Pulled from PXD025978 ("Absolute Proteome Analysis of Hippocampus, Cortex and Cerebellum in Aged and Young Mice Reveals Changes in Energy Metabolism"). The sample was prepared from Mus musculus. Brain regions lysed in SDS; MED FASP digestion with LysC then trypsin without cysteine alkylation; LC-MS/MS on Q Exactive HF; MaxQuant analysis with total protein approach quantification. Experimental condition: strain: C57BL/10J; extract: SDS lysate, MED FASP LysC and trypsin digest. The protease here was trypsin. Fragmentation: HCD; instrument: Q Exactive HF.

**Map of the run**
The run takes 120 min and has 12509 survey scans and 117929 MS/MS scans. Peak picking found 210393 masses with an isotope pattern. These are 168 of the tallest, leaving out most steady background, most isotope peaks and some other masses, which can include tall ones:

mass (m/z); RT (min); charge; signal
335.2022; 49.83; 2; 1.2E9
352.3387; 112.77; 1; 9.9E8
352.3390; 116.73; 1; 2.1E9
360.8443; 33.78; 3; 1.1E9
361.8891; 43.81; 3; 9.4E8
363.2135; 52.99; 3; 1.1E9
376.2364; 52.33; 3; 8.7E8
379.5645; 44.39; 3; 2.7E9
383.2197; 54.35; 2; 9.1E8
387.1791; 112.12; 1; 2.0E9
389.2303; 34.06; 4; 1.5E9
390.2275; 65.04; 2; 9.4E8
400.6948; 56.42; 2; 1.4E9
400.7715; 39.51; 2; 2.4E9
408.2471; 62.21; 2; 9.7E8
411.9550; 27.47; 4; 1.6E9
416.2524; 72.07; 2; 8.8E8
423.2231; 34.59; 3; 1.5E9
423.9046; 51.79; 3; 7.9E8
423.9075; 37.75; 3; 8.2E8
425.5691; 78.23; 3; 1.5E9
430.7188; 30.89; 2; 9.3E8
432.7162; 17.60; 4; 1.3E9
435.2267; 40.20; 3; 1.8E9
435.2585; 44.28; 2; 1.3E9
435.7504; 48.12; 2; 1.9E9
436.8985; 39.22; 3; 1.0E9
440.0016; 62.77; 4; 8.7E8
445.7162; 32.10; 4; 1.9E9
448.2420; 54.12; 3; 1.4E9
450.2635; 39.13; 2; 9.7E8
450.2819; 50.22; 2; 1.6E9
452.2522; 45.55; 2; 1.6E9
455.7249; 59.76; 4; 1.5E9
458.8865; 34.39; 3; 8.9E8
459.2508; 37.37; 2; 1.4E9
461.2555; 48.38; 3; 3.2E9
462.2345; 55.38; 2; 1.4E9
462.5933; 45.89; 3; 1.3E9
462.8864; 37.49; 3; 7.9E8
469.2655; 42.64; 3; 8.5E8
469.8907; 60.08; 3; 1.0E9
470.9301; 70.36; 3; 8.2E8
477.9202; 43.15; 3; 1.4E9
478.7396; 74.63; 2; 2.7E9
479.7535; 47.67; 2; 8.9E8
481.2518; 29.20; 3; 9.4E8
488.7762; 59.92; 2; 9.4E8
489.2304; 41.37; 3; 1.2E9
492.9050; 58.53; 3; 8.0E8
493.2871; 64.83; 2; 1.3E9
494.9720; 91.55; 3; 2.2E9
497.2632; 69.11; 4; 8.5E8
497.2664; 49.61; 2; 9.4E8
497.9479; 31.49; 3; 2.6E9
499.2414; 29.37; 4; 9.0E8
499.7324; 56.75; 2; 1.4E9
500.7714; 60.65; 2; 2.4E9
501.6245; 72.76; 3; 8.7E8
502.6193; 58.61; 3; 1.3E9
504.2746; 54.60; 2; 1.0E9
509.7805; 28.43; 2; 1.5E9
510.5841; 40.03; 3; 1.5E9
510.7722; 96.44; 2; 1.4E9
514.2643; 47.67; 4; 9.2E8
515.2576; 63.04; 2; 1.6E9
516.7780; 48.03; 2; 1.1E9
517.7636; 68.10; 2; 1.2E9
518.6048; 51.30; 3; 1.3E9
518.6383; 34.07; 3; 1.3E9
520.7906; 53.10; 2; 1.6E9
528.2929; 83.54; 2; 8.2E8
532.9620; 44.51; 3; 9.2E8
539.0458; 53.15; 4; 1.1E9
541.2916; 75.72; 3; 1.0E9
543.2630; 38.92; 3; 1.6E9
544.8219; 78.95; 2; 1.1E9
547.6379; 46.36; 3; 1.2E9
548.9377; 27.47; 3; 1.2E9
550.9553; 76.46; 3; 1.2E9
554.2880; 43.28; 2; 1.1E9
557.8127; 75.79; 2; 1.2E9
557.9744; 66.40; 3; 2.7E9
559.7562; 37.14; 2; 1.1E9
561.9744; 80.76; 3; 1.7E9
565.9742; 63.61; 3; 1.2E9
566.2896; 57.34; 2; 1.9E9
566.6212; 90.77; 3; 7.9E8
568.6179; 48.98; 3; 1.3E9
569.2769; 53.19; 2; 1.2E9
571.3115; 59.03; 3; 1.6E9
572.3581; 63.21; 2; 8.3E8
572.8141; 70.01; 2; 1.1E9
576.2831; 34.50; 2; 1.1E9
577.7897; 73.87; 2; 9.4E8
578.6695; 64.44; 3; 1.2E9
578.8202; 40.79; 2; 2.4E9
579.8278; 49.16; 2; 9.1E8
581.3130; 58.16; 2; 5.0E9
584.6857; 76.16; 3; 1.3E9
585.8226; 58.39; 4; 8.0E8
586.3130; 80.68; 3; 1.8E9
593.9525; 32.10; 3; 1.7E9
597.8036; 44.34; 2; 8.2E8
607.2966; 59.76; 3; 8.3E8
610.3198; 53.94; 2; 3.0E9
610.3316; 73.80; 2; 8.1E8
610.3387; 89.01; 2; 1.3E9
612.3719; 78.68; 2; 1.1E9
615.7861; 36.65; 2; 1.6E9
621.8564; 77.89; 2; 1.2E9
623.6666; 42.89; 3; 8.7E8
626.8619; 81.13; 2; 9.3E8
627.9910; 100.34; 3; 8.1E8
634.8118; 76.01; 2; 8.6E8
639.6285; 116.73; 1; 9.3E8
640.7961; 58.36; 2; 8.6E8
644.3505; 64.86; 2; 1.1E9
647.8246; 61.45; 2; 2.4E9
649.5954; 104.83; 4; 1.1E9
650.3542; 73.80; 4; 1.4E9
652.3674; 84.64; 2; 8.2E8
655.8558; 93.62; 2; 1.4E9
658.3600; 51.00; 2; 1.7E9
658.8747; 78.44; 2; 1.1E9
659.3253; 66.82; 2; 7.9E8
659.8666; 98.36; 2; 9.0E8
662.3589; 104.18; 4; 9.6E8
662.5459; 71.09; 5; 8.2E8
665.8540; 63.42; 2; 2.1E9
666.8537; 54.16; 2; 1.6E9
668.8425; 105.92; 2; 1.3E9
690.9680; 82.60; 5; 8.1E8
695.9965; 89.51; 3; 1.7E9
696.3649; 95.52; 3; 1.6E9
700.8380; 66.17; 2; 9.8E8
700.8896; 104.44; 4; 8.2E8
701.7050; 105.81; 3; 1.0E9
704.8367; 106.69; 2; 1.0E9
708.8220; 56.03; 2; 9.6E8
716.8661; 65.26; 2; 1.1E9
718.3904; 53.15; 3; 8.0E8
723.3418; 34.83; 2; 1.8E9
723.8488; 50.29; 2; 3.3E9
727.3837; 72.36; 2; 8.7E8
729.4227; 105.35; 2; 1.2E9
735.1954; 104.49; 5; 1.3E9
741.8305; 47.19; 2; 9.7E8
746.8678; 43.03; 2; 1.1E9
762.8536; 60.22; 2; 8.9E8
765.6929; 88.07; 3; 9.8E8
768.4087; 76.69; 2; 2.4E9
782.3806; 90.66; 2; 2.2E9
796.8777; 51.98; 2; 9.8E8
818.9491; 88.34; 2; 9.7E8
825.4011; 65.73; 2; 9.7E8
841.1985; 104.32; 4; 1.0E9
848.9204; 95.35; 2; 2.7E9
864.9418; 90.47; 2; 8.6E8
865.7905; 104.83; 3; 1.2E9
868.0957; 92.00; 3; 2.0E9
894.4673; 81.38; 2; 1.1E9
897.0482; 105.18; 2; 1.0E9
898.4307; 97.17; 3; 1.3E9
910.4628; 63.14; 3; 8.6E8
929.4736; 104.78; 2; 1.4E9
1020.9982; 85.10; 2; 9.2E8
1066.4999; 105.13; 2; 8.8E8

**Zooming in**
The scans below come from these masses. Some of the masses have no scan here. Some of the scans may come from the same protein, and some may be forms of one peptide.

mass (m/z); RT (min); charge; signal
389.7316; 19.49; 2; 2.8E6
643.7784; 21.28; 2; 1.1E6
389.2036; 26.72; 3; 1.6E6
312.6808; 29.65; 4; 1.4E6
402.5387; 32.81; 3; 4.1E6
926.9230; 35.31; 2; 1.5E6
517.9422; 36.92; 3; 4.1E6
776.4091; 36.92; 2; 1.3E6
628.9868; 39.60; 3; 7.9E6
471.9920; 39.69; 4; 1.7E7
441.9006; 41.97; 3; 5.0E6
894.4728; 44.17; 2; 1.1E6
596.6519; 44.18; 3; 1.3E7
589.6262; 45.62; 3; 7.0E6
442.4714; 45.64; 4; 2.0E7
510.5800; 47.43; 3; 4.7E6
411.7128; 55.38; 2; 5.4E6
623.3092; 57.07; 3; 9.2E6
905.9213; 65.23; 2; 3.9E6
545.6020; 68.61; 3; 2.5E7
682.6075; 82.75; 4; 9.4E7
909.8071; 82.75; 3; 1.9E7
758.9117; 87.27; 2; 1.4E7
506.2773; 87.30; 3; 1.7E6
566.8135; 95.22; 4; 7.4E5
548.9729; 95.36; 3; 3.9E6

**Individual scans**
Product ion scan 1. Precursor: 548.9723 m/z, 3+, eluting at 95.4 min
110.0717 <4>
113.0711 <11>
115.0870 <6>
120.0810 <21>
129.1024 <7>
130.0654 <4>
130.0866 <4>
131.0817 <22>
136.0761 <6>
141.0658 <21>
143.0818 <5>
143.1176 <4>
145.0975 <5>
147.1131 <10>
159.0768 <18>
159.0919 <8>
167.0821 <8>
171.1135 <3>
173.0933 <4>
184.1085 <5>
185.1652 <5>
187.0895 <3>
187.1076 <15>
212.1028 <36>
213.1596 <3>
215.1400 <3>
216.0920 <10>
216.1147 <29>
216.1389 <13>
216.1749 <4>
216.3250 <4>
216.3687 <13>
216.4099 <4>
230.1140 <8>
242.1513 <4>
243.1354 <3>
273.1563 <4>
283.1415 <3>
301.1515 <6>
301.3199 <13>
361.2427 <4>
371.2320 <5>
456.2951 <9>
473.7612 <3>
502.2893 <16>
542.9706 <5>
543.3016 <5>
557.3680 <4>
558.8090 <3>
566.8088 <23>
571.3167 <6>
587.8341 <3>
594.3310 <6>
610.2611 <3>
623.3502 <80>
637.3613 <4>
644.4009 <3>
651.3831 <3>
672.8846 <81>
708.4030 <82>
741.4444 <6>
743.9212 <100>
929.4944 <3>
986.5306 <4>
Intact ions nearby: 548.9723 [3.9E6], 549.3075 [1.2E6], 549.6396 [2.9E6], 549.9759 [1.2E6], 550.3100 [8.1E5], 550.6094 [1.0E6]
Interpreted peaks: y2 = 187.1076, y4 = 456.2951, y5 = 571.3167, y8++ = 502.2893, y9++ = 566.8088, y10++ = 623.3502, y11++ = 672.8846, y12++ = 708.4030, y13++ = 743.9212, b2 = 159.0768, b3 = 230.1140, b4 = 301.1515, y8-NH3 = 986.5306, b2-H2O = 141.0658, b3-H2O = 212.1028, b4-H2O = 283.1415, a2 = 131.0817, a4 = 273.1563, prec-H2O+++ = 542.9706, prec-NH3+++ = 543.3016, internal AA-CO = 115.0870, internal AA = 143.0818, internal AV-CO = 143.1176, internal TA-CO = 145.0975, internal AV = 171.1135, internal TA = 173.0933, internal VL-CO = 185.1652, internal VL = 213.1596, internal LE-CO = 215.1400, internal AAV = 242.1513, internal LE = 243.1354, imm(Y) = 136.0761
Sequence: GTAAVLEYLRDRIPA - confident
From: Leucine-rich repeat-containing protein 40 (Lrrc40, Q9CRC8)

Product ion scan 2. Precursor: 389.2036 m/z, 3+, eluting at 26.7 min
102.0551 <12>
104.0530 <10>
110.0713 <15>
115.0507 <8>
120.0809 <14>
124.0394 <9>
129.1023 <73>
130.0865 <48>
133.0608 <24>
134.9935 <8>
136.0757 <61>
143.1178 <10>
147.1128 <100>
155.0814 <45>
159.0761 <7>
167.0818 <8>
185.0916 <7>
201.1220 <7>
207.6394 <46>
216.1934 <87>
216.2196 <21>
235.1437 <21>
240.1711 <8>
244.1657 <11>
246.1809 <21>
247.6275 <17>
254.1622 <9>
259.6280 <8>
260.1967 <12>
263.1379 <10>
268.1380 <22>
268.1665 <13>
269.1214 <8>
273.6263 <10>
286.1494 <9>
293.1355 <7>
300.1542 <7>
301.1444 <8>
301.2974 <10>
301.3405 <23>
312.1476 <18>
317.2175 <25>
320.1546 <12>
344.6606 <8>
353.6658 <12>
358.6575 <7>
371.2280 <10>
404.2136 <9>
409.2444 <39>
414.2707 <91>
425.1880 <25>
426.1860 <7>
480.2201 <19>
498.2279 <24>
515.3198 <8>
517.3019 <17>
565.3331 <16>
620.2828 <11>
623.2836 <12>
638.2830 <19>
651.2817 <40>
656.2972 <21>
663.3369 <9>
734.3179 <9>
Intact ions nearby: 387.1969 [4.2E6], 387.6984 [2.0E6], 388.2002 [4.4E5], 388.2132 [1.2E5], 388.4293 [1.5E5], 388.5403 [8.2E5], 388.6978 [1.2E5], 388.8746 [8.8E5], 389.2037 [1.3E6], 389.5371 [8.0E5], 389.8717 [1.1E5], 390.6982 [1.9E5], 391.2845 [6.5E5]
Interpreted peaks: y1 = 147.1128, y2 = 260.1967, y3 = 317.2175, y4 = 414.2707, y4++ = 207.6394, y5 = 515.3198, b3 = 425.1880, b5 = 651.2817, y1-H2O = 129.1023, y1-NH3 = 130.0865, b6-H2O = 734.3179, internal PGI = 268.1665, imm(E) = 102.0551, imm(H) = 110.0713
Sequence: DH[Oxidation]RPETPGIK - leaning
From: PH and SEC7 domain-containing protein 3 (Psd3, Q2PFD7), if the peptide is right

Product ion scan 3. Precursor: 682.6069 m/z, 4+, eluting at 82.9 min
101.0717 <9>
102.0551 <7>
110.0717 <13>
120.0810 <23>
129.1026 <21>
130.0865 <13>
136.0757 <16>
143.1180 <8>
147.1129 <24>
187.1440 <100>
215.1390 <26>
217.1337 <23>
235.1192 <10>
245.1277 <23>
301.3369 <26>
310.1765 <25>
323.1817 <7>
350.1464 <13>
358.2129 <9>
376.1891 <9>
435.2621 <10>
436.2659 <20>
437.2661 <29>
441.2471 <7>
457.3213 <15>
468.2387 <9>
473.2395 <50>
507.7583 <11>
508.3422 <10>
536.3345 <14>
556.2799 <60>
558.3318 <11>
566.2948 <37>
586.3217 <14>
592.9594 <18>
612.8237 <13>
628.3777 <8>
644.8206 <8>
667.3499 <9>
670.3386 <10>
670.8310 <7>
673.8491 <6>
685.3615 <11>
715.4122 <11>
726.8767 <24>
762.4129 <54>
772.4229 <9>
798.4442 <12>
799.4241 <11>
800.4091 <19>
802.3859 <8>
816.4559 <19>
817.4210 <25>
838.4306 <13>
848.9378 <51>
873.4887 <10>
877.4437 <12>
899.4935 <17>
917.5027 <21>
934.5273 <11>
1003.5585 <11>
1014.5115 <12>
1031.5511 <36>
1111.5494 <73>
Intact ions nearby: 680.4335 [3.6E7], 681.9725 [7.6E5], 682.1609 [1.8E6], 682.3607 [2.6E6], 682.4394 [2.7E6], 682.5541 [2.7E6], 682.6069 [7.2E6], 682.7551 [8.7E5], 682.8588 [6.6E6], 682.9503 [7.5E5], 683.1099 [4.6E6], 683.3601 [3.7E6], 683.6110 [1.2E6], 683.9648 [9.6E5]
Interpreted peaks: y1 = 147.1129, y2 = 310.1765, y7 = 762.4129, y8 = 877.4437, y9 = 1014.5115, y9++ = 507.7583, y10 = 1111.5494, y10++ = 556.2799, y11++ = 612.8237, y12++ = 670.3386, y13++ = 726.8767, y14++ = 800.4091, y15++ = 848.9378, y15+++ = 566.2948, y23+++ = 838.4306, b2 = 215.1390, b6 = 628.3777, b7 = 715.4122, b7++ = 358.2129, b8 = 816.4559, b9 = 917.5027, b10 = 1031.5511, y1-H2O = 129.1026, y1-NH3 = 130.0865, b4-NH3 = 441.2471, b8-H2O = 798.4442, b8-NH3 = 799.4241, b9-H2O = 899.4935, a2 = 187.1440, a10 = 1003.5585, internal PF-CO = 217.1337, internal PH = 235.1192, internal PF = 245.1277, internal PHD = 350.1464, internal FLD = 376.1891, internal PFLD = 473.2395, internal PFLDI = 586.3217, imm(H) = 110.0717, imm(F) = 120.0810, imm(Y) = 136.0757
Sequence: TISRIGSTTNPFLDIPHDPNAAVYK - confident
From: PH and SEC7 domain-containing protein 3 (Psd3, Q2PFD7)

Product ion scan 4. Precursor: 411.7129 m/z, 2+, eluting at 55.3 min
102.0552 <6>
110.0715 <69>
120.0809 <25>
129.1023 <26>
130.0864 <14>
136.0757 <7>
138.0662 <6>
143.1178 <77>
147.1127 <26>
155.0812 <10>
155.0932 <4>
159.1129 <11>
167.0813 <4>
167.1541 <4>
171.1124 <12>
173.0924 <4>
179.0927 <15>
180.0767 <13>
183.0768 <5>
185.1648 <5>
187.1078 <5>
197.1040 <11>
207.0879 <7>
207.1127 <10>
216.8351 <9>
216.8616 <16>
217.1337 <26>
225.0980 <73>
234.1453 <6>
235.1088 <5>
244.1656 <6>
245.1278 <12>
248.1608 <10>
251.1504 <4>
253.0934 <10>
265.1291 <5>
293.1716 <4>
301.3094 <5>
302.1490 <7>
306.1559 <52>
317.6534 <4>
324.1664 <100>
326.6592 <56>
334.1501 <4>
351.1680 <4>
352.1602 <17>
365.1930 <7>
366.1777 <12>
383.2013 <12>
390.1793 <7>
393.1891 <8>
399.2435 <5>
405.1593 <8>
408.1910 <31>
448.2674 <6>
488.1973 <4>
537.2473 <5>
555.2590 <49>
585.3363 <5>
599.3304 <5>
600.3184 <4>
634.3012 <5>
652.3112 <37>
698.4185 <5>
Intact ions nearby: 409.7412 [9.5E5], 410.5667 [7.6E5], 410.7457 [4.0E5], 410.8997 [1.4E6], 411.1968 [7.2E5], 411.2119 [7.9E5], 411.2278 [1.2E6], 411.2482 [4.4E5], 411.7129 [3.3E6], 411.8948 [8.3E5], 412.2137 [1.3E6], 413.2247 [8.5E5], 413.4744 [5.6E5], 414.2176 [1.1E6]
Interpreted peaks: y1 = 147.1127, y2 = 248.1608, y3 = 351.1680, y4 = 408.1910, y5 = 555.2590, y6 = 652.3112, y6++ = 326.6592, y7++ = 383.2013, b2 = 171.1124, y1-H2O = 129.1023, y1-NH3 = 130.0864, y4-H2O = 390.1793, y5-H2O = 537.2473, y6-H2O = 634.3012, y6-H2O++ = 317.6534, a2 = 143.1178, internal PFG = 302.1490, internal PFGC = 405.1593, imm(F) = 120.0809
Sequence: GLPFGCTK - confident
From: Heterogeneous nuclear ribonucleoprotein F (Hnrnpf, Q9Z2X1)

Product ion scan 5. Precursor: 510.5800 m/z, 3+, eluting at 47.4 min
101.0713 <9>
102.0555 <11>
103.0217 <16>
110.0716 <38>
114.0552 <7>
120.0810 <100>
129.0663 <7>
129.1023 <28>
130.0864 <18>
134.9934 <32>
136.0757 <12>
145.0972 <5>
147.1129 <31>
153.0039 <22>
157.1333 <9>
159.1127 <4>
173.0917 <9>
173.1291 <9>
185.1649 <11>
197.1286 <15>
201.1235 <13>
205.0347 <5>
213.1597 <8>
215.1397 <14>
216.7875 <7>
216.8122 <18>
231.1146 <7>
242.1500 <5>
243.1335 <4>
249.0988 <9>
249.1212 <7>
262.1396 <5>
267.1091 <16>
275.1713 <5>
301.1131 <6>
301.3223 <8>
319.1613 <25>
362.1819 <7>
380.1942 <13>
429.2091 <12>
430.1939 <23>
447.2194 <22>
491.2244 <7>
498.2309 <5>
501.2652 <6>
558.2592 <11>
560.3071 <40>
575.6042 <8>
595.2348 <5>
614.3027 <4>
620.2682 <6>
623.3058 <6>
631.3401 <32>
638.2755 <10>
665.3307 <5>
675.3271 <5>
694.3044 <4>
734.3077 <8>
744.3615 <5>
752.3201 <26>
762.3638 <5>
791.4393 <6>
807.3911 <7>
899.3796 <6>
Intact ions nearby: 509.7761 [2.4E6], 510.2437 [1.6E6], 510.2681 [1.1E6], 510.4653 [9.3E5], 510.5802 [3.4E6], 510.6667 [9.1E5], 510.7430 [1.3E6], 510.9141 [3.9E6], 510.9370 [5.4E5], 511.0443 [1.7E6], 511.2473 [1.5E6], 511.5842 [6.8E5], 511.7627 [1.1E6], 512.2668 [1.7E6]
Interpreted peaks: y1 = 147.1129, y2 = 262.1396, y3 = 319.1613, y4 = 447.2194, y5 = 560.3071, y6 = 631.3401, b2 = 267.1091, b3 = 380.1942, b5 = 638.2755, b6 = 752.3201, y1-H2O = 129.1023, y1-NH3 = 130.0864, y4-H2O = 429.2091, y4-NH3 = 430.1939, y11-H2O++ = 623.3058, b2-H2O = 249.0988, b3-H2O = 362.1819, b4-H2O = 491.2244, b5-H2O = 620.2682, b6-H2O = 734.3077, a1 = 102.0555, internal LE-CO = 215.1397, internal IQ = 242.1500, internal LE = 243.1335, internal QGD = 301.1131, imm(Q) = 101.0713, imm(H) = 110.0716, imm(F) = 120.0810
Sequence: EHLEENFAIQGDK - confident
From: PH and SEC7 domain-containing protein 3 (Psd3, Q2PFD7)

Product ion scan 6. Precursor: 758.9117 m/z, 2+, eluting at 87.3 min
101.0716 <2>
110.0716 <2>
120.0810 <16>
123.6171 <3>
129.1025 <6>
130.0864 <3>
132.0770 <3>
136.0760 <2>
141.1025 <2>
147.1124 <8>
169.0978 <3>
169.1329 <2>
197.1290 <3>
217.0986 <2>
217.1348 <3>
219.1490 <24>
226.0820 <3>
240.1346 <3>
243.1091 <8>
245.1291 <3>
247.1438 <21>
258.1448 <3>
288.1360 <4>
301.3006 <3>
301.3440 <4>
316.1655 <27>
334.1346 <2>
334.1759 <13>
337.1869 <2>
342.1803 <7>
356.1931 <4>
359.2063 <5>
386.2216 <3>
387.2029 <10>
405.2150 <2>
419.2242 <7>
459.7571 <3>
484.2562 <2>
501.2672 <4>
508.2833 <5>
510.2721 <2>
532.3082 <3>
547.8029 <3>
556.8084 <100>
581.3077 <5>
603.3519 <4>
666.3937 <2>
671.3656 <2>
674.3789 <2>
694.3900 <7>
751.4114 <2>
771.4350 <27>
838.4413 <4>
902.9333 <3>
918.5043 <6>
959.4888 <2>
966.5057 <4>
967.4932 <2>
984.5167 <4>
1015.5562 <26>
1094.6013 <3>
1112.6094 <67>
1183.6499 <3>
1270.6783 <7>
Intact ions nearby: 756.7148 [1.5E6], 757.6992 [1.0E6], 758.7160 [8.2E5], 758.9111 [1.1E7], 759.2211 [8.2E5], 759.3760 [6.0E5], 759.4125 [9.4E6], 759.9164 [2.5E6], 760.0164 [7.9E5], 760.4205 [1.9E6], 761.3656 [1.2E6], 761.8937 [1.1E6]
Interpreted peaks: y1 = 147.1124, y4 = 419.2242, y5 = 532.3082, y6 = 603.3519, y7 = 674.3789, y8 = 771.4350, y8++ = 386.2216, y9 = 918.5043, y9++ = 459.7571, y10 = 1015.5562, y10++ = 508.2833, y11 = 1112.6094, y11++ = 556.8084, y12 = 1183.6499, y13 = 1270.6783, b2 = 247.1438, b3 = 334.1759, b4 = 405.2150, y1-H2O = 129.1025, y1-NH3 = 130.0864, y2-NH3 = 258.1448, y11-H2O = 1094.6013, y11-H2O++ = 547.8029, b3-H2O = 316.1655, b4-H2O = 387.2029, b5-H2O = 484.2562, b6-H2O = 581.3077, a2 = 219.1490, internal AP-CO = 141.1025, internal AP = 169.0978, internal PF-CO = 217.1348, internal PAA = 240.1346, internal PF = 245.1291, internal PPF = 342.1803, internal PPFPA = 510.2721, imm(Q) = 101.0716, imm(F) = 120.0810
Sequence: VFSAPPFPAAIGSQK - confident
From: PH and SEC7 domain-containing protein 3 (Psd3, Q2PFD7)

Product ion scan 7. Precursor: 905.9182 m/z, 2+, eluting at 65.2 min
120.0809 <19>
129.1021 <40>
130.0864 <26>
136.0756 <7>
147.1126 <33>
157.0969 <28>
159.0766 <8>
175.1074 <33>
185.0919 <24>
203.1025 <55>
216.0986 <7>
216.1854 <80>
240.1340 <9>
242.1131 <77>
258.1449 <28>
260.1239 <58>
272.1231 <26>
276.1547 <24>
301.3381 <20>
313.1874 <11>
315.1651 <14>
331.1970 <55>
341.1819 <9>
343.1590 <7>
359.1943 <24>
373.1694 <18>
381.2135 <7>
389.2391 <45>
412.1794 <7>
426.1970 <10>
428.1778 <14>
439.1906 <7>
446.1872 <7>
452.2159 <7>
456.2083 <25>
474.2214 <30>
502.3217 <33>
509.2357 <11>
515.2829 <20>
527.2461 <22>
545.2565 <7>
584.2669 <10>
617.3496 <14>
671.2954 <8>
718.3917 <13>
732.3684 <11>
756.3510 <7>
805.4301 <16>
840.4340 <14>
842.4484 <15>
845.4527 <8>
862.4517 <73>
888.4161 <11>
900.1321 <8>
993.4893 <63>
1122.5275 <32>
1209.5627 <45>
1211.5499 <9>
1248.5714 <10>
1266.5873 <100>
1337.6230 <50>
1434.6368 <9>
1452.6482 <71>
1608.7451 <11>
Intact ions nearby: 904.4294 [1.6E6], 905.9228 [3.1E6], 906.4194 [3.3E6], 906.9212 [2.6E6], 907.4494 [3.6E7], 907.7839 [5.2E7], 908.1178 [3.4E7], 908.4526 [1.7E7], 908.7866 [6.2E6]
Interpreted peaks: y1 = 147.1126, y2 = 276.1547, y3 = 389.2391, y4 = 502.3217, y5 = 617.3496, y6 = 718.3917, y7 = 805.4301, y8 = 862.4517, y9 = 993.4893, y10 = 1122.5275, y11 = 1209.5627, y12 = 1266.5873, y13 = 1337.6230, y14 = 1452.6482, y16 = 1608.7451, b2 = 203.1025, b3 = 260.1239, b4 = 359.1943, b5 = 474.2214, b6 = 545.2565, y1-H2O = 129.1021, y1-NH3 = 130.0864, y2-H2O = 258.1449, y12-H2O = 1248.5714, y14-H2O = 1434.6368, b2-H2O = 185.0919, b3-H2O = 242.1131, b4-H2O = 341.1819, b5-H2O = 456.2083, b6-H2O = 527.2461, b7-H2O = 584.2669, b8-H2O = 671.2954, a2 = 175.1074, a4 = 331.1970, internal GV = 157.0969, internal TG = 159.0766, internal AGS = 216.0986, internal GVD = 272.1231, internal GVDA = 343.1590, internal TGVD = 373.1694
Sequence: TTGVDAGSEMGSTDILEK - confident
From: PH and SEC7 domain-containing protein 3 (Psd3, Q2PFD7)

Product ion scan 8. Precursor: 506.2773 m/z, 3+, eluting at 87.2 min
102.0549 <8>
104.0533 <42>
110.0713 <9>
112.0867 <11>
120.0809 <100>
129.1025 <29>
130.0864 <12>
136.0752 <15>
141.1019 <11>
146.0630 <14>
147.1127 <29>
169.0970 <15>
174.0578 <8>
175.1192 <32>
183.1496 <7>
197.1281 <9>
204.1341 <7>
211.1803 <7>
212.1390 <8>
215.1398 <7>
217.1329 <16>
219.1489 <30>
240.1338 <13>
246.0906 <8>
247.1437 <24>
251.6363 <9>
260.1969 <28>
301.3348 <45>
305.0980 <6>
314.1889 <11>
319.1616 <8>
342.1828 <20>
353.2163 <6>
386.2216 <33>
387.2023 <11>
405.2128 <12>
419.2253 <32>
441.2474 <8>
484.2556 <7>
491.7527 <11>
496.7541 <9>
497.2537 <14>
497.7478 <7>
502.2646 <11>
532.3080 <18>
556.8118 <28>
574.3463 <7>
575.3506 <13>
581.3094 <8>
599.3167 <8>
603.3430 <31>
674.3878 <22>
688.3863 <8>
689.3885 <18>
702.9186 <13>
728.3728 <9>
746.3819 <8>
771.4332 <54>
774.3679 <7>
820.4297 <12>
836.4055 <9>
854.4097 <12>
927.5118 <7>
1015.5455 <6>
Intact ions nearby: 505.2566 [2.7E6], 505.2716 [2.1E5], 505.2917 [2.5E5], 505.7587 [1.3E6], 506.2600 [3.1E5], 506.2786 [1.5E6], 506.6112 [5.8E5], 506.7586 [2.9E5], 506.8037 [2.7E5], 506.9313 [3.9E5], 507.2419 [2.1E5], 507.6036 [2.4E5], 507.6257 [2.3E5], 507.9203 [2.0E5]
Same neutral mass as scan 6, at another charge and at about the same time. Shared peaks include that scan's y4, y5, y6, y7, y8, y8++, y10 and y11++.
Interpreted peaks: y1 = 147.1127, y4 = 419.2253, y5 = 532.3080, y6 = 603.3430, y7 = 674.3878, y8 = 771.4332, y8++ = 386.2216, y10 = 1015.5455, y11++ = 556.8118, b2 = 247.1437, b4 = 405.2128, b5 = 502.2646, b6 = 599.3167, b7 = 746.3819, y1-H2O = 129.1025, y1-NH3 = 130.0864, b4-H2O = 387.2023, b5-H2O = 484.2556, b6-H2O = 581.3094, b7-H2O = 728.3728, a2 = 219.1489, internal AP-CO = 141.1019, internal AP = 169.0970, internal PAA = 240.1338, internal PPF = 342.1828, internal PAAI = 353.2163, imm(F) = 120.0809
Sequence: VFSAPPFPAAIGSQK - confident
From: PH and SEC7 domain-containing protein 3 (Psd3, Q2PFD7)

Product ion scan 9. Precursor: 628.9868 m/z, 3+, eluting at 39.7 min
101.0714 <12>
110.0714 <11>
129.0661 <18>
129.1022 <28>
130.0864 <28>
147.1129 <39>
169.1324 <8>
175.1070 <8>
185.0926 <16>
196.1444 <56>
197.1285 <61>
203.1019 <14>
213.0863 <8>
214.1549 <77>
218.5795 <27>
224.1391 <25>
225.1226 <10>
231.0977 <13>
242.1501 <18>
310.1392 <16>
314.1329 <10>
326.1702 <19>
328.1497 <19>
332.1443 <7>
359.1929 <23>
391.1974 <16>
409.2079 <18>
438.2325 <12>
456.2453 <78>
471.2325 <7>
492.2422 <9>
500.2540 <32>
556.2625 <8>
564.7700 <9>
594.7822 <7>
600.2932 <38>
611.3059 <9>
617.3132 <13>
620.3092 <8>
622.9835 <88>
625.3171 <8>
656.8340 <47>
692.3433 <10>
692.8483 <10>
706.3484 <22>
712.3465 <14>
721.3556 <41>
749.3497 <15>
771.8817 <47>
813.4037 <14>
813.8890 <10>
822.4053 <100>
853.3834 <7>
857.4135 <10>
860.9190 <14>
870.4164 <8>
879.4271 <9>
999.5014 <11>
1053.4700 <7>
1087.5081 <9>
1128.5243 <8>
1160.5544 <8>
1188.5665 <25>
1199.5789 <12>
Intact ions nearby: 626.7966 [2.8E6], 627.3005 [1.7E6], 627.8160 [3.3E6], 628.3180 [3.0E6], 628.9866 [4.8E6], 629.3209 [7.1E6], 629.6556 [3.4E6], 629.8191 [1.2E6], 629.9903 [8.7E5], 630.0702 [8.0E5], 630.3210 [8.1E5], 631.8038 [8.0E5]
Interpreted peaks: y1 = 147.1129, y3 = 359.1929, y4 = 456.2453, y8 = 999.5014, y8++ = 500.2540, y9++ = 564.7700, y10 = 1199.5789, y10++ = 600.2932, y11++ = 656.8340, y12++ = 721.3556, y13++ = 771.8817, y14++ = 822.4053, b2 = 242.1501, y1-H2O = 129.1022, y1-NH3 = 130.0864, y4-H2O = 438.2325, y12-H2O++ = 712.3465, y14-H2O++ = 813.4037, y14-NH3++ = 813.8890, b2-H2O = 224.1391, b2-NH3 = 225.1226, b3-NH3 = 326.1702, b5-NH3 = 556.2625, b11-NH3++ = 625.3171, b15-H2O++ = 860.9190, a1 = 101.0714, a2 = 214.1549, prec-H2O+++ = 622.9835, internal TT-CO = 175.1070, internal PD-CO = 185.0926, internal TT = 203.1019, internal PD = 213.0863, internal TE = 231.0977, internal PPD = 310.1392, internal TTE-H2O = 314.1329, internal TTE = 332.1443, imm(H) = 110.0714
Sequence: QITTELAEHRSYPPDK - confident
From: PH and SEC7 domain-containing protein 3 (Psd3, Q2PFD7)

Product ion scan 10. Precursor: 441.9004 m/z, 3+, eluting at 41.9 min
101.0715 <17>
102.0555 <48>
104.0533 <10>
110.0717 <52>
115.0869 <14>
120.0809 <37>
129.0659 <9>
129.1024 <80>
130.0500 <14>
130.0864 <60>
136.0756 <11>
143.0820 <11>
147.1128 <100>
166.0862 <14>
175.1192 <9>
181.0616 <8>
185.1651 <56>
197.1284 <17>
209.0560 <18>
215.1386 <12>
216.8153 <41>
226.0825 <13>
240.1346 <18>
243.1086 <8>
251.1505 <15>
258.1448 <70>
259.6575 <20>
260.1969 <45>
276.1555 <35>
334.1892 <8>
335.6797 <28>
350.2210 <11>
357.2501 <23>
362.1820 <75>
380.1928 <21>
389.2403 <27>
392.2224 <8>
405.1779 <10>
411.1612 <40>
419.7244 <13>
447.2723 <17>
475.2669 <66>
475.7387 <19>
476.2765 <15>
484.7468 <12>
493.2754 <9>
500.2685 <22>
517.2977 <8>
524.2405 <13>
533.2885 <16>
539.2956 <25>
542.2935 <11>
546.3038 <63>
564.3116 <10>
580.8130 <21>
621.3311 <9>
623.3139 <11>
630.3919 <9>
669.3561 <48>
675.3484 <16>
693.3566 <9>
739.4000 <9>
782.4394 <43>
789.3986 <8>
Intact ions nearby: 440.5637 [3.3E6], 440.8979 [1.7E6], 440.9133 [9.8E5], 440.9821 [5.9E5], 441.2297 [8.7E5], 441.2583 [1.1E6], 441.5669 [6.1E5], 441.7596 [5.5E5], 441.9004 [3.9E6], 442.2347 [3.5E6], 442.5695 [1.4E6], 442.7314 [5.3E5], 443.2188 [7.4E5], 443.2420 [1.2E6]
Interpreted peaks: y1 = 147.1128, y2 = 276.1555, y3 = 389.2403, y4 = 517.2977, b3 = 380.1928, b4 = 493.2754, b5 = 564.3116, b6 = 693.3566, y1-H2O = 129.1024, y1-NH3 = 130.0864, y2-H2O = 258.1448, y4-NH3 = 500.2685, b3-H2O = 362.1820, b4-H2O = 475.2669, b5-H2O = 546.3038, b6-H2O = 675.3484, a1 = 102.0555, a2 = 215.1386, internal NQ = 243.1086, internal LH = 251.1505, imm(Q) = 101.0715, imm(H) = 110.0717
Sequence: ELHLAENQIEK - confident
From: Leucine-rich repeat-containing protein 40 (Lrrc40, Q9CRC8)

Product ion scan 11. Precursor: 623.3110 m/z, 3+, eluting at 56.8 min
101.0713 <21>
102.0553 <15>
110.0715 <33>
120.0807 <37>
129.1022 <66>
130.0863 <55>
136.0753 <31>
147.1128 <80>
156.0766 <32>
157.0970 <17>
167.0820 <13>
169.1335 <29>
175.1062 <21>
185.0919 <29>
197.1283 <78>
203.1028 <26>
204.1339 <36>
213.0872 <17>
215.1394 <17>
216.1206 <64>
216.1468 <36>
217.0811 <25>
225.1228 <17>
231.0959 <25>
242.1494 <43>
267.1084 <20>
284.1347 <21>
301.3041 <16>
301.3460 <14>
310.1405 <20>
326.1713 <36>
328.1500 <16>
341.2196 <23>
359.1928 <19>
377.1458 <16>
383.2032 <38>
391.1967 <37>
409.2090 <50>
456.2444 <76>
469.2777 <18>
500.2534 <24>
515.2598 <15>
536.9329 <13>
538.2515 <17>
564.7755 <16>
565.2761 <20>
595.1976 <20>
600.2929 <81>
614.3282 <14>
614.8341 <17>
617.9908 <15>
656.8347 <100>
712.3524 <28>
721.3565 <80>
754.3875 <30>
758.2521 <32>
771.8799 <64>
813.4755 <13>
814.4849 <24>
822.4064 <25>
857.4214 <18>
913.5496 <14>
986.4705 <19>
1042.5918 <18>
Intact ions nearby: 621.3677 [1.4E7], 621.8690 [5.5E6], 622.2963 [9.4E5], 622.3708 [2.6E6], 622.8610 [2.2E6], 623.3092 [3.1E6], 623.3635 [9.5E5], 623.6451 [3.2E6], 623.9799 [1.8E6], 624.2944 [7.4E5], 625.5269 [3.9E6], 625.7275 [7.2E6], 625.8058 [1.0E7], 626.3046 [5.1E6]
Relative to scan 9, this peptide measures about 17.03 Da lighter. Shared peaks include scan 9's y4, y8++, y9++, y10++, y11++, y12++, y13++ and y14++. Moved by the same mass: scan 9's b2 to 225.1228.
Interpreted peaks: y1 = 147.1128, y3 = 359.1928, y4 = 456.2444, y8++ = 500.2534, y9++ = 564.7755, y10++ = 600.2929, y11++ = 656.8347, y12++ = 721.3565, y13++ = 771.8799, y14++ = 822.4064, b2 = 225.1228, b3 = 326.1713, y1-H2O = 129.1022, y1-NH3 = 130.0863, y12-H2O++ = 712.3524, b4-H2O = 409.2090, b5-H2O = 538.2515, a2 = 197.1283, internal TT-CO = 175.1062, internal PD-CO = 185.0919, internal TT = 203.1028, internal PD = 213.0872, internal IT = 215.1394, internal TE = 231.0959, internal EH = 267.1084, internal PPD = 310.1405, imm(Q) = 101.0713, imm(E) = 102.0553, imm(H) = 110.0715, imm(Y) = 136.0753, y9++ isotope = 565.2761
Sequence: [Gln->pyro-Glu]-QITTELAEHRSYPPDK - confident
From: PH and SEC7 domain-containing protein 3 (Psd3, Q2PFD7)

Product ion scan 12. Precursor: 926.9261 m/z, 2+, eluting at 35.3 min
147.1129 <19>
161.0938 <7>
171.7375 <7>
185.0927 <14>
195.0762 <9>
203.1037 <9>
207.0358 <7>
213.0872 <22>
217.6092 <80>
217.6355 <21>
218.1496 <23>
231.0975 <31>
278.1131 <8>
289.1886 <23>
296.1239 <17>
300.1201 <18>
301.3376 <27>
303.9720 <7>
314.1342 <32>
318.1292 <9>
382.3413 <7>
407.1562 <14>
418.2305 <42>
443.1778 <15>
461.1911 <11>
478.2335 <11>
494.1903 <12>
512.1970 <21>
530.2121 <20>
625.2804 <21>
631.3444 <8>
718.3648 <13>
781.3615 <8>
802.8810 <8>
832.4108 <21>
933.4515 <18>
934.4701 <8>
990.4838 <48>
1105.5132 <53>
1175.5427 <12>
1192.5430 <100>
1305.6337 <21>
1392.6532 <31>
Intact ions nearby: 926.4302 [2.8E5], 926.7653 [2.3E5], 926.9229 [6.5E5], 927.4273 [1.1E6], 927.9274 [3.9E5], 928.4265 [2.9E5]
Interpreted peaks: y1 = 147.1129, y2 = 218.1496, y3 = 289.1886, y4 = 418.2305, y6 = 631.3444, y7 = 718.3648, y8 = 832.4108, y9 = 933.4515, y10 = 990.4838, y11 = 1105.5132, y12 = 1192.5430, y13 = 1305.6337, y14 = 1392.6532, b2 = 231.0975, b4 = 461.1911, y16-H2O++ = 802.8810, b2-H2O = 213.0872, b3-H2O = 314.1342, b4-H2O = 443.1778, b5-H2O = 530.2121, a2 = 203.1037, internal TES-H2O = 300.1201, internal TES = 318.1292
Sequence: ETTESLSN[Deamidated]GTNSNVEAAK - confident
From: PH and SEC7 domain-containing protein 3 (Psd3, Q2PFD7)

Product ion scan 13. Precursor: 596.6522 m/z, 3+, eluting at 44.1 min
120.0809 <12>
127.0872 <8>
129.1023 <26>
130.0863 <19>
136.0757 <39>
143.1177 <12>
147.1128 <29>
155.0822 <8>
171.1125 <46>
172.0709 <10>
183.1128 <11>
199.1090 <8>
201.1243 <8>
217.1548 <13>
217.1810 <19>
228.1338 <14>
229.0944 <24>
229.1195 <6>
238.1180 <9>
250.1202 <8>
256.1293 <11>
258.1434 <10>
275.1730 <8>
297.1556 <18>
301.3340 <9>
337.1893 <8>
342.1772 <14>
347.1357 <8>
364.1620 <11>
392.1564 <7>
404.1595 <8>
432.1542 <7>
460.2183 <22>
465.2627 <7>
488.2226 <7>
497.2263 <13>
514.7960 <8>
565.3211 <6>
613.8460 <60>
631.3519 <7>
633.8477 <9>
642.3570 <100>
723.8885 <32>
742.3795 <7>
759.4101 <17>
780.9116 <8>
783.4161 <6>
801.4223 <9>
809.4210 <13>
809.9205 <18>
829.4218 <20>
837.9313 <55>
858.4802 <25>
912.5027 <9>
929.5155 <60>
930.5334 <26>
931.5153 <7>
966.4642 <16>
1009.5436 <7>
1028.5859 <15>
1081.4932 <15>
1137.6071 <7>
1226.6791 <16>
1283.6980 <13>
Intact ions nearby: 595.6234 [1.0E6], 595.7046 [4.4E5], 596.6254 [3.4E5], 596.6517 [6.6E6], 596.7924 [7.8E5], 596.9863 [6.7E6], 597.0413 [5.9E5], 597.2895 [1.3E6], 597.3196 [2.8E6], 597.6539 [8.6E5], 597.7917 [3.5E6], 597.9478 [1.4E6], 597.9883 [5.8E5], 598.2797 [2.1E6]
Interpreted peaks: y1 = 147.1128, y2 = 275.1730, y5 = 631.3519, y6 = 759.4101, y7 = 858.4802, y8 = 929.5155, y8++ = 465.2627, y9 = 1028.5859, y9++ = 514.7960, y10++ = 565.3211, y11 = 1226.6791, y11++ = 613.8460, y12 = 1283.6980, y12++ = 642.3570, y13++ = 723.8885, y14++ = 780.9116, y15++ = 809.4210, y16++ = 837.9313, b2 = 171.1125, b3 = 228.1338, b4 = 342.1772, y1-H2O = 129.1023, y1-NH3 = 130.0863, y2-NH3 = 258.1434, y6-NH3 = 742.3795, y12-NH3++ = 633.8477, y16-NH3++ = 829.4218, a2 = 143.1177, internal GP-CO = 127.0872, internal GP = 155.0822, internal GN = 172.0709, internal TV-H2O = 183.1128, internal PT = 199.1090, internal TV = 201.1243, internal GGN = 229.0944, internal GPT-H2O = 238.1180, internal GPT = 256.1293, internal GGNY = 392.1564, imm(Y) = 136.0757, y15++ isotope = 809.9205
Sequence: LGGNYGPTVAVQREAQK - confident
From: Branched-chain-amino-acid aminotransferase, mitochondrial (Bcat2, O35855)

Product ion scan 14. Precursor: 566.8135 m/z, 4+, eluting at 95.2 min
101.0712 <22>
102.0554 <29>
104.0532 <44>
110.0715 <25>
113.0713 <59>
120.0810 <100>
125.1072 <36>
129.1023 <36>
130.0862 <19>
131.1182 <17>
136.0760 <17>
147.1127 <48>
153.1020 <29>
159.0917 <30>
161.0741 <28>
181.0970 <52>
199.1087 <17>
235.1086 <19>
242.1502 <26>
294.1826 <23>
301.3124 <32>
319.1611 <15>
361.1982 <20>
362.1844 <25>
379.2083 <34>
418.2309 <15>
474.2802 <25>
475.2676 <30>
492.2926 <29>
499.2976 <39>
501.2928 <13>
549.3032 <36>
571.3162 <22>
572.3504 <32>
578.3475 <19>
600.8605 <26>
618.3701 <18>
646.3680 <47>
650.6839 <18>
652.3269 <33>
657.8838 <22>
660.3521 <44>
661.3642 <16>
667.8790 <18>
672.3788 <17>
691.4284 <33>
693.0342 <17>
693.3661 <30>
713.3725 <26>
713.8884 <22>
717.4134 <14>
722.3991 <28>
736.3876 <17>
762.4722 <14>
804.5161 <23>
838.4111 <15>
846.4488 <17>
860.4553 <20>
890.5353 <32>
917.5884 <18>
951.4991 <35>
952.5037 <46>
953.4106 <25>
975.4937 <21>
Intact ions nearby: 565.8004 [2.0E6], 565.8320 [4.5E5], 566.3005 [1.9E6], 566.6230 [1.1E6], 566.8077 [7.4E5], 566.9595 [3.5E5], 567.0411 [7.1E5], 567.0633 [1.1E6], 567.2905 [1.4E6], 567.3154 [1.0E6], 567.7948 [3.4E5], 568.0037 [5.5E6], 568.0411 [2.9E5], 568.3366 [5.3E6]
Interpreted peaks: y1 = 147.1127, y4 = 578.3475, y5 = 691.4284, y6 = 804.5161, y7 = 917.5884, y9++ = 572.3504, y10++ = 600.8605, y11++ = 657.8838, y12++ = 722.3991, b2 = 242.1502, b3 = 379.2083, b4 = 492.2926, y1-H2O = 129.1023, y1-NH3 = 130.0862, y12-NH3++ = 713.8884, b3-H2O = 361.1982, b3-NH3 = 362.1844, b4-H2O = 474.2802, b4-NH3 = 475.2676, b6-H2O = 672.3788, a1 = 101.0712, imm(E) = 102.0554, imm(M) = 104.0532, imm(H) = 110.0715, imm(F) = 120.0810
Sequence: QLHIPTMENGPELILRFQK - confident
From: Branched-chain-amino-acid aminotransferase, mitochondrial (Bcat2, O35855)

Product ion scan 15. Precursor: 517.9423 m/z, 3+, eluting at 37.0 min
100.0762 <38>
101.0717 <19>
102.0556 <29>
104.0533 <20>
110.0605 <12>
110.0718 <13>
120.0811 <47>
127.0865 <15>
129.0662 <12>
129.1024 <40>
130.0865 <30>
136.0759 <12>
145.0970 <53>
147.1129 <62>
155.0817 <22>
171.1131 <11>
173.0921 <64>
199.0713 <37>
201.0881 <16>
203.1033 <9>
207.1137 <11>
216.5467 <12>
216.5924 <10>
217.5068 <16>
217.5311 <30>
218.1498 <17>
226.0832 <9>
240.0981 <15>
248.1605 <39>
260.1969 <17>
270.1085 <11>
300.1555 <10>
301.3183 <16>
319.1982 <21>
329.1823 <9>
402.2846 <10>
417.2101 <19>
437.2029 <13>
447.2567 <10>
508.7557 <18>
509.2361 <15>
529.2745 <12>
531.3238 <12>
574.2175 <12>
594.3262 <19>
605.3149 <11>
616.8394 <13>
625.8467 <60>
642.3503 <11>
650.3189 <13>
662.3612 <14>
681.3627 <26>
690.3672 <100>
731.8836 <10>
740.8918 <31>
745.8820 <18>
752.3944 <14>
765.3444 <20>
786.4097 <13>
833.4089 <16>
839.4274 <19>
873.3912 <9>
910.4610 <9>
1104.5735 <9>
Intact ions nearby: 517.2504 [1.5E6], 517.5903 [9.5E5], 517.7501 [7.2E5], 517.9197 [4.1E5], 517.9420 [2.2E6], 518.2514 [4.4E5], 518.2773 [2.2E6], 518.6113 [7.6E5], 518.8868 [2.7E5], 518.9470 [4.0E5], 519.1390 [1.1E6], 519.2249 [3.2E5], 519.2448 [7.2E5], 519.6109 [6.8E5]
Interpreted peaks: y1 = 147.1129, y2 = 248.1605, y3 = 319.1982, y4 = 447.2567, y5 = 594.3262, y7 = 752.3944, y8 = 839.4274, y9 = 910.4610, y12++ = 625.8467, y13++ = 690.3672, y14++ = 740.8918, b2 = 173.0921, b5 = 529.2745, y1-H2O = 129.1024, y1-NH3 = 130.0865, y12-H2O++ = 616.8394, y13-H2O++ = 681.3627, y14-H2O++ = 731.8836, b2-H2O = 155.0817, a2 = 145.0970, internal EA = 201.0881, internal IASG = 329.1823, imm(Q) = 101.0717, imm(E) = 102.0556, imm(F) = 120.0811
Sequence: ATEARIASGTFQATK - confident
From: PH and SEC7 domain-containing protein 3 (Psd3, Q2PFD7)

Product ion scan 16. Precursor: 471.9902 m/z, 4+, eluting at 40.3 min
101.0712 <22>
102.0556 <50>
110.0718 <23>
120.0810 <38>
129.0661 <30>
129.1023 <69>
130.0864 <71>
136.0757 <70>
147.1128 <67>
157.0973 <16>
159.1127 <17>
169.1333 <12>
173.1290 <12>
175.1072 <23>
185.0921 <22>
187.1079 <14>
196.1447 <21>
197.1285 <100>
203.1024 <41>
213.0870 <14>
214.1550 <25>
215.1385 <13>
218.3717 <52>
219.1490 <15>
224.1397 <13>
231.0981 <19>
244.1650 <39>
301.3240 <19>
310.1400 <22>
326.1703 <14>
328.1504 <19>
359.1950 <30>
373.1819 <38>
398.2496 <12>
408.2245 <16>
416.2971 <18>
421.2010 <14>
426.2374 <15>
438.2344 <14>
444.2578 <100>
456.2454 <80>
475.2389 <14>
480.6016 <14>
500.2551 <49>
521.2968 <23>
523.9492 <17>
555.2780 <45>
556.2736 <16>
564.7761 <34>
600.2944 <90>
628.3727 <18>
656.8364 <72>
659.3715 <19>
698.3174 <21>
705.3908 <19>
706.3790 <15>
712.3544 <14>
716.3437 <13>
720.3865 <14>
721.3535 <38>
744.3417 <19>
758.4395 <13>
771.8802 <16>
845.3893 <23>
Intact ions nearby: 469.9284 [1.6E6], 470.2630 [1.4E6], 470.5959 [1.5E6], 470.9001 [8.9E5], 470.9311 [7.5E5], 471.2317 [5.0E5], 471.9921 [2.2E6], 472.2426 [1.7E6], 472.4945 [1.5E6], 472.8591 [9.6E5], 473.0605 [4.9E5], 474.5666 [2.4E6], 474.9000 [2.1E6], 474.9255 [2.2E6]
The same neutral mass as scan 9, in a different charge state. Shared peaks include that scan's y3, y4, y8++, y9++, y10++, y11++, y12++ and y13++.
Interpreted peaks: y1 = 147.1128, y3 = 359.1950, y4 = 456.2454, y8++ = 500.2551, y9++ = 564.7761, y10++ = 600.2944, y11++ = 656.8364, y12++ = 721.3535, y13++ = 771.8802, y1-H2O = 129.1023, y1-NH3 = 130.0864, y4-H2O = 438.2344, y12-H2O++ = 712.3544, b2-H2O = 224.1397, b3-NH3 = 326.1703, b4-H2O = 426.2374, b5-H2O = 555.2780, a1 = 101.0712, a2 = 214.1550, internal TT-CO = 175.1072, internal PD-CO = 185.0921, internal IT-H2O = 197.1285, internal TT = 203.1024, internal PD = 213.0870, internal IT = 215.1385, internal TE = 231.0981, internal PPD = 310.1400, imm(E) = 102.0556, imm(H) = 110.0718, imm(Y) = 136.0757
Sequence: QITTELAEHRSYPPDK - confident
From: PH and SEC7 domain-containing protein 3 (Psd3, Q2PFD7)

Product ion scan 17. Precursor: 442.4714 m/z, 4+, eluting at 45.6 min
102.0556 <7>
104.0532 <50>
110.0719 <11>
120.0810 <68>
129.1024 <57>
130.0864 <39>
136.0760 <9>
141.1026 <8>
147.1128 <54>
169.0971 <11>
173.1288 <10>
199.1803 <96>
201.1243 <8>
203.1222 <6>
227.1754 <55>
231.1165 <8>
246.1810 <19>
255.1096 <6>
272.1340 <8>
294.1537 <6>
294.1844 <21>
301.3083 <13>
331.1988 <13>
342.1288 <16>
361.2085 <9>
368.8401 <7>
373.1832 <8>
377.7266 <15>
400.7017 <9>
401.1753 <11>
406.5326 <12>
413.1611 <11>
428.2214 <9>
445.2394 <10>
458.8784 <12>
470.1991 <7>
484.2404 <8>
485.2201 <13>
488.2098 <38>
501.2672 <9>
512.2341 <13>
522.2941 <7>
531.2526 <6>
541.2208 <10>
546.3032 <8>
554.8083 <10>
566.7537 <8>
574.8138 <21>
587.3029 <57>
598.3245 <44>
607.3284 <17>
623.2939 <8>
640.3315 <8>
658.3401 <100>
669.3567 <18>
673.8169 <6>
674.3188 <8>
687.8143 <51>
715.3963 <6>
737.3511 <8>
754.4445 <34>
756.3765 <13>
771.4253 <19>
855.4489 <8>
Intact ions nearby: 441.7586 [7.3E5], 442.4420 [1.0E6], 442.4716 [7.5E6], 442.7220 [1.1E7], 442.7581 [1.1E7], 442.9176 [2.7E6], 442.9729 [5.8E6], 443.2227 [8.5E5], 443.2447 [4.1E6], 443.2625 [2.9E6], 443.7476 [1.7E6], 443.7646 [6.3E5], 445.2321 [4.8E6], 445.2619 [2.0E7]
Interpreted peaks: y1 = 147.1128, y2 = 294.1844, y4 = 522.2941, y8++ = 546.3032, y9++ = 574.8138, y10++ = 640.3315, b2 = 272.1340, b3 = 401.1753, b4 = 488.2098, b8++ = 485.2201, b9++ = 566.7537, b10++ = 623.2939, b11++ = 687.8143, b11+++ = 458.8784, b12++ = 737.3511, y1-H2O = 129.1024, y1-NH3 = 130.0864, b2-NH3 = 255.1096, b4-H2O = 470.1991, a3 = 373.1832, internal SMGH = 413.1611, imm(E) = 102.0556, imm(M) = 104.0532, imm(H) = 110.0719, imm(F) = 120.0810, imm(Y) = 136.0760
Sequence: DRESMGHRYIEVFK - confident
From: Heterogeneous nuclear ribonucleoprotein F (Hnrnpf, Q9Z2X1)
Probable co-eluting peptide: LLAPEDVK (2+), giving b2 = 227.1754, y2 = 246.1810, y3 = 361.2085, y5 = 587.3029, y6 = 658.3401, y7 = 771.4253

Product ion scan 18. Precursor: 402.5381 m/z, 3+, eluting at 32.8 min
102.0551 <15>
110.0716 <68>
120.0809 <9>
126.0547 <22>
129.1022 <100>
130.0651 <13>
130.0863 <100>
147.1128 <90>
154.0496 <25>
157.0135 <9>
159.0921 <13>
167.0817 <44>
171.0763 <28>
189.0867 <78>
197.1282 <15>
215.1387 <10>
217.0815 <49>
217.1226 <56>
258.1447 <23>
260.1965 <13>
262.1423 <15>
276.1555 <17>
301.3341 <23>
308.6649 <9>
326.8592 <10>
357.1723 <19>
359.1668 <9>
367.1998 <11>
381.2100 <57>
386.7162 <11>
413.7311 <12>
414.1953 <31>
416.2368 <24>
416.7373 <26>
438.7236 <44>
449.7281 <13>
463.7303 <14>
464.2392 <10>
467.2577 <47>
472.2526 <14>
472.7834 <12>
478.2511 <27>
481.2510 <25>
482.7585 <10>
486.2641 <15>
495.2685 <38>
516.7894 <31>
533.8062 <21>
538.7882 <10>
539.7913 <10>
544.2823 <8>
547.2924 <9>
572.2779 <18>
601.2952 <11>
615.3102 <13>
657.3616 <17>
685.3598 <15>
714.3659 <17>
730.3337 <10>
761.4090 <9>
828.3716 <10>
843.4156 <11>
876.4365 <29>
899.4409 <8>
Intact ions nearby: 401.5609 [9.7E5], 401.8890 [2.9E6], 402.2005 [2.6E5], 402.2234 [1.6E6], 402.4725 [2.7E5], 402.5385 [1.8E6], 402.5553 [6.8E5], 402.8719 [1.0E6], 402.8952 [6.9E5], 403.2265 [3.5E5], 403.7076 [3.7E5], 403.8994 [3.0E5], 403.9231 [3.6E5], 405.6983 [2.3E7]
Interpreted peaks: y1 = 147.1128, y2 = 276.1555, b2++ = 129.1022, b6 = 657.3616, y1-NH3 = 130.0863, y2-H2O = 258.1447, imm(E) = 102.0551
Sequence: KKSPSEGTDEK - confident
From: PH and SEC7 domain-containing protein 3 (Psd3, Q2PFD7)

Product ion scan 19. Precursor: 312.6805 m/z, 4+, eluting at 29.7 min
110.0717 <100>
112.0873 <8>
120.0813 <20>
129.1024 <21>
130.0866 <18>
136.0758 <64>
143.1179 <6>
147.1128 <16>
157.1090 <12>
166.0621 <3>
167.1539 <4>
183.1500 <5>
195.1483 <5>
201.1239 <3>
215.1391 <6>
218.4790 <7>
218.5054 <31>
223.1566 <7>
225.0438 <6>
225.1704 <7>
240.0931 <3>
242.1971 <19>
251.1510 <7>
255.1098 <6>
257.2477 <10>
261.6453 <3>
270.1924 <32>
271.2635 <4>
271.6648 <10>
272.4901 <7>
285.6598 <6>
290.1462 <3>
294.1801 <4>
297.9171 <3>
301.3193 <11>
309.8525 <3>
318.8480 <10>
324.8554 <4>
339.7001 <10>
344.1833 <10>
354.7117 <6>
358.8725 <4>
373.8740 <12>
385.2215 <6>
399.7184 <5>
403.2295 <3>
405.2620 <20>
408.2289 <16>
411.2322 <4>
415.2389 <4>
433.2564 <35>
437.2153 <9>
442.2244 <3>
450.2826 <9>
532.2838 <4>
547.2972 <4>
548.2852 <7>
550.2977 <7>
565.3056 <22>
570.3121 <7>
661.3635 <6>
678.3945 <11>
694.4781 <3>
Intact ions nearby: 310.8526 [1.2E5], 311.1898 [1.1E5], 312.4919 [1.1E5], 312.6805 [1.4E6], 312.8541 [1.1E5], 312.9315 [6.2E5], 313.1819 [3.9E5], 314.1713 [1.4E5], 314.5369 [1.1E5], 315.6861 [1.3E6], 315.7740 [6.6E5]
Interpreted peaks: y1 = 147.1128, y2 = 294.1801, y3 = 450.2826, y4 = 565.3056, y5 = 678.3945, y5++ = 339.7001, y6++ = 408.2289, y6+++ = 272.4901, b2 = 270.1924, b3 = 433.2564, b4 = 570.3121, b4++ = 285.6598, b6++ = 399.7184, b7+++ = 318.8480, y1-H2O = 129.1024, y1-NH3 = 130.0866, y4-H2O = 547.2972, y4-NH3 = 548.2852, y5-NH3 = 661.3635, b3-H2O = 415.2389, a2 = 242.1971, a3 = 405.2620, internal HL-CO = 223.1566, internal HL = 251.1510, internal LDR = 385.2215, internal LDRF = 532.2838, imm(H) = 110.0717, imm(R-NH3) = 112.0873, imm(F) = 120.0813, imm(Y) = 136.0758
Sequence: RLYHLDRFK - confident
From: PH and SEC7 domain-containing protein 3 (Psd3, Q2PFD7)

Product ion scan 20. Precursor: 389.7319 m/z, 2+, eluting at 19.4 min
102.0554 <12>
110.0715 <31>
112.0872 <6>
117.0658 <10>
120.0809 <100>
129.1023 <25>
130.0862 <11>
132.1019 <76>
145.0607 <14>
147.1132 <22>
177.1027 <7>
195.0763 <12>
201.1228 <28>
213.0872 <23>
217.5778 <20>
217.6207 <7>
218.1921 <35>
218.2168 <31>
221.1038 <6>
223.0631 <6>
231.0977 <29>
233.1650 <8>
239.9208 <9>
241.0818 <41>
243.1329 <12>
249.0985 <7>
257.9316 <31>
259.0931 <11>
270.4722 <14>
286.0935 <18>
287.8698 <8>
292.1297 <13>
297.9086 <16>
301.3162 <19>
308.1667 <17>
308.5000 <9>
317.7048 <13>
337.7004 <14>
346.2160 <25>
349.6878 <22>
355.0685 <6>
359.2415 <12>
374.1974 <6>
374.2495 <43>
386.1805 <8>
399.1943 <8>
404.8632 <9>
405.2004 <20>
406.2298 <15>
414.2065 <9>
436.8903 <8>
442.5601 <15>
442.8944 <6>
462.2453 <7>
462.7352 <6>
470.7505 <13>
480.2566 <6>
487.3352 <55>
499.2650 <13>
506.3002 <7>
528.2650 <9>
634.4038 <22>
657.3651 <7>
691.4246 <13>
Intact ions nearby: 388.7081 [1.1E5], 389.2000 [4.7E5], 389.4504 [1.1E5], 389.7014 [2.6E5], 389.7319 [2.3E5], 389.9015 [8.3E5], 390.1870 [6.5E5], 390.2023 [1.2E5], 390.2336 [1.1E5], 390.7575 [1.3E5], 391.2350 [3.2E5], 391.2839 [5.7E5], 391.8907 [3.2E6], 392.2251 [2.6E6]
Interpreted peaks: y1 = 147.1132, y3 = 374.2495, y4 = 487.3352, y5 = 634.4038, y5++ = 317.7048, y6 = 691.4246, y6++ = 346.2160, b2 = 145.0607, b3 = 292.1297, y1-H2O = 129.1023, y1-NH3 = 130.0862, y6-NH3++ = 337.7004, b6-NH3++ = 308.1667, a2 = 117.0658, imm(R-NH3) = 112.0872, imm(F) = 120.0809
Sequence: SGFLARK - confident
From: PH and SEC7 domain-containing protein 3 (Psd3, Q2PFD7)

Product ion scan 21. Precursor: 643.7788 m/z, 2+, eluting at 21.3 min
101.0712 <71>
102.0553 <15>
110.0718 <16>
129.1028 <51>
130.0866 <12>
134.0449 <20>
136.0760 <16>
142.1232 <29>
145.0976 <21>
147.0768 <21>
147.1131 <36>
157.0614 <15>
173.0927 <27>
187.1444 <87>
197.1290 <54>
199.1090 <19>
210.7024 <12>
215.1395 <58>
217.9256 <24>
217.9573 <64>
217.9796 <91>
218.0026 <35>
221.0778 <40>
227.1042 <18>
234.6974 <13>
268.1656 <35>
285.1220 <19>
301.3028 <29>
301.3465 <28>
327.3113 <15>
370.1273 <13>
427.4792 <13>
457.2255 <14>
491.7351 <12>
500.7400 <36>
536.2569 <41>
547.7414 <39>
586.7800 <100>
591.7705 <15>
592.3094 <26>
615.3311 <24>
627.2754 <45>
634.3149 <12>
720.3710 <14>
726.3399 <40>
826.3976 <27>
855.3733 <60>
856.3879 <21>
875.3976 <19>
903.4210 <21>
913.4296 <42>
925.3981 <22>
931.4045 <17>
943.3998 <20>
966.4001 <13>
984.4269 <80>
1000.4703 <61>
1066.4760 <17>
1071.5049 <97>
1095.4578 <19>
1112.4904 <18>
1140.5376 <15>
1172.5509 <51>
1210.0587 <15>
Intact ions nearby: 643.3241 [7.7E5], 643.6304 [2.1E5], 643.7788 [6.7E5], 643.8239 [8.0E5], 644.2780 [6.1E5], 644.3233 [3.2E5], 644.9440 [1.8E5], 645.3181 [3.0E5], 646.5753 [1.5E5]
Interpreted peaks: y1 = 134.0449, y2 = 221.0778, y5 = 627.2754, y6 = 726.3399, y7 = 855.3733, y8 = 984.4269, y9 = 1112.4904, b8 = 903.4210, b9 = 1066.4760, y8-H2O = 966.4001, y9-NH3 = 1095.4578, y9-H2O++ = 547.7414, b2-H2O = 157.0614, b3-H2O = 285.1220, a2 = 147.0768, imm(Q) = 101.0712, imm(E) = 102.0553, imm(Y) = 136.0760
Sequence: SSQEEVRSYSD - confident
From: Heterogeneous nuclear ribonucleoprotein F (Hnrnpf, Q9Z2X1)

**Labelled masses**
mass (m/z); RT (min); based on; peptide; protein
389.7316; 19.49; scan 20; SGFLARK; Psd3
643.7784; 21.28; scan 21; SSQEEVRSYSD; Hnrnpf
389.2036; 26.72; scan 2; DH[Oxidation]RPETPGIK (uncertain); Psd3, if the peptide is right
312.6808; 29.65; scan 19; RLYHLDRFK; Psd3
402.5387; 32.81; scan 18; KKSPSEGTDEK; Psd3
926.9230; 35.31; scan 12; ETTESLSN[Deamidated]GTNSNVEAAK; Psd3
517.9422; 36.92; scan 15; ATEARIASGTFQATK; Psd3
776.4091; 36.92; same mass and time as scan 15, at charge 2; ATEARIASGTFQATK; Psd3
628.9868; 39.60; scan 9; QITTELAEHRSYPPDK; Psd3
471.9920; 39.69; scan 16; QITTELAEHRSYPPDK; Psd3
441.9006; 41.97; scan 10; ELHLAENQIEK; Lrrc40
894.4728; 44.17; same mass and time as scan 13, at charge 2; LGGNYGPTVAVQREAQK; Bcat2
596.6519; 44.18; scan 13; LGGNYGPTVAVQREAQK; Bcat2
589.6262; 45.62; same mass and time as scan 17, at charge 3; DRESMGHRYIEVFK; Hnrnpf
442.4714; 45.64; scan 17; DRESMGHRYIEVFK; Hnrnpf
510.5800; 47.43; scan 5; EHLEENFAIQGDK; Psd3
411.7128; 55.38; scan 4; GLPFGCTK; Hnrnpf
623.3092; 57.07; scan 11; [Gln->pyro-Glu]-QITTELAEHRSYPPDK; Psd3
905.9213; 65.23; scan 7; TTGVDAGSEMGSTDILEK; Psd3
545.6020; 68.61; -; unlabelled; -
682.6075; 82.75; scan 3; TISRIGSTTNPFLDIPHDPNAAVYK; Psd3
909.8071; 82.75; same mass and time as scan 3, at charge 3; TISRIGSTTNPFLDIPHDPNAAVYK; Psd3
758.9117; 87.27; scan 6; VFSAPPFPAAIGSQK; Psd3
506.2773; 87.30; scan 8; VFSAPPFPAAIGSQK; Psd3
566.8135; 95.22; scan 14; QLHIPTMENGPELILRFQK; Bcat2
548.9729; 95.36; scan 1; GTAAVLEYLRDRIPA; Lrrc40

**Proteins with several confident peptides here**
- Scans 1 and 10: 2 peptides of Leucine-rich repeat-containing protein 40 (Lrrc40, Q9CRC8). These scans cover residues 269-279 and 588-602 of its 602 residues.
- Scans 3, 5, 6, 7, 8, 9, 11, 12, 15, 16, 18, 19 and 20: 10 peptides of PH and SEC7 domain-containing protein 3 (Psd3, Q2PFD7). These scans cover residues 136-150, 385-397, 540-575, 580-588, 735-745, 753-784, 888-902 and 931-946 of its 1037 residues. Scan 2 may belong here too.
- Scans 4, 17 and 21: 3 peptides of Heterogeneous nuclear ribonucleoprotein F (Hnrnpf, Q9Z2X1). These scans cover residues 74-87, 117-124 and 186-196 of its 415 residues.
- Scans 13 and 14: 2 peptides of Branched-chain-amino-acid aminotransferase, mitochondrial (Bcat2, O35855). These scans cover residues 231-247 and 357-375 of its 393 residues.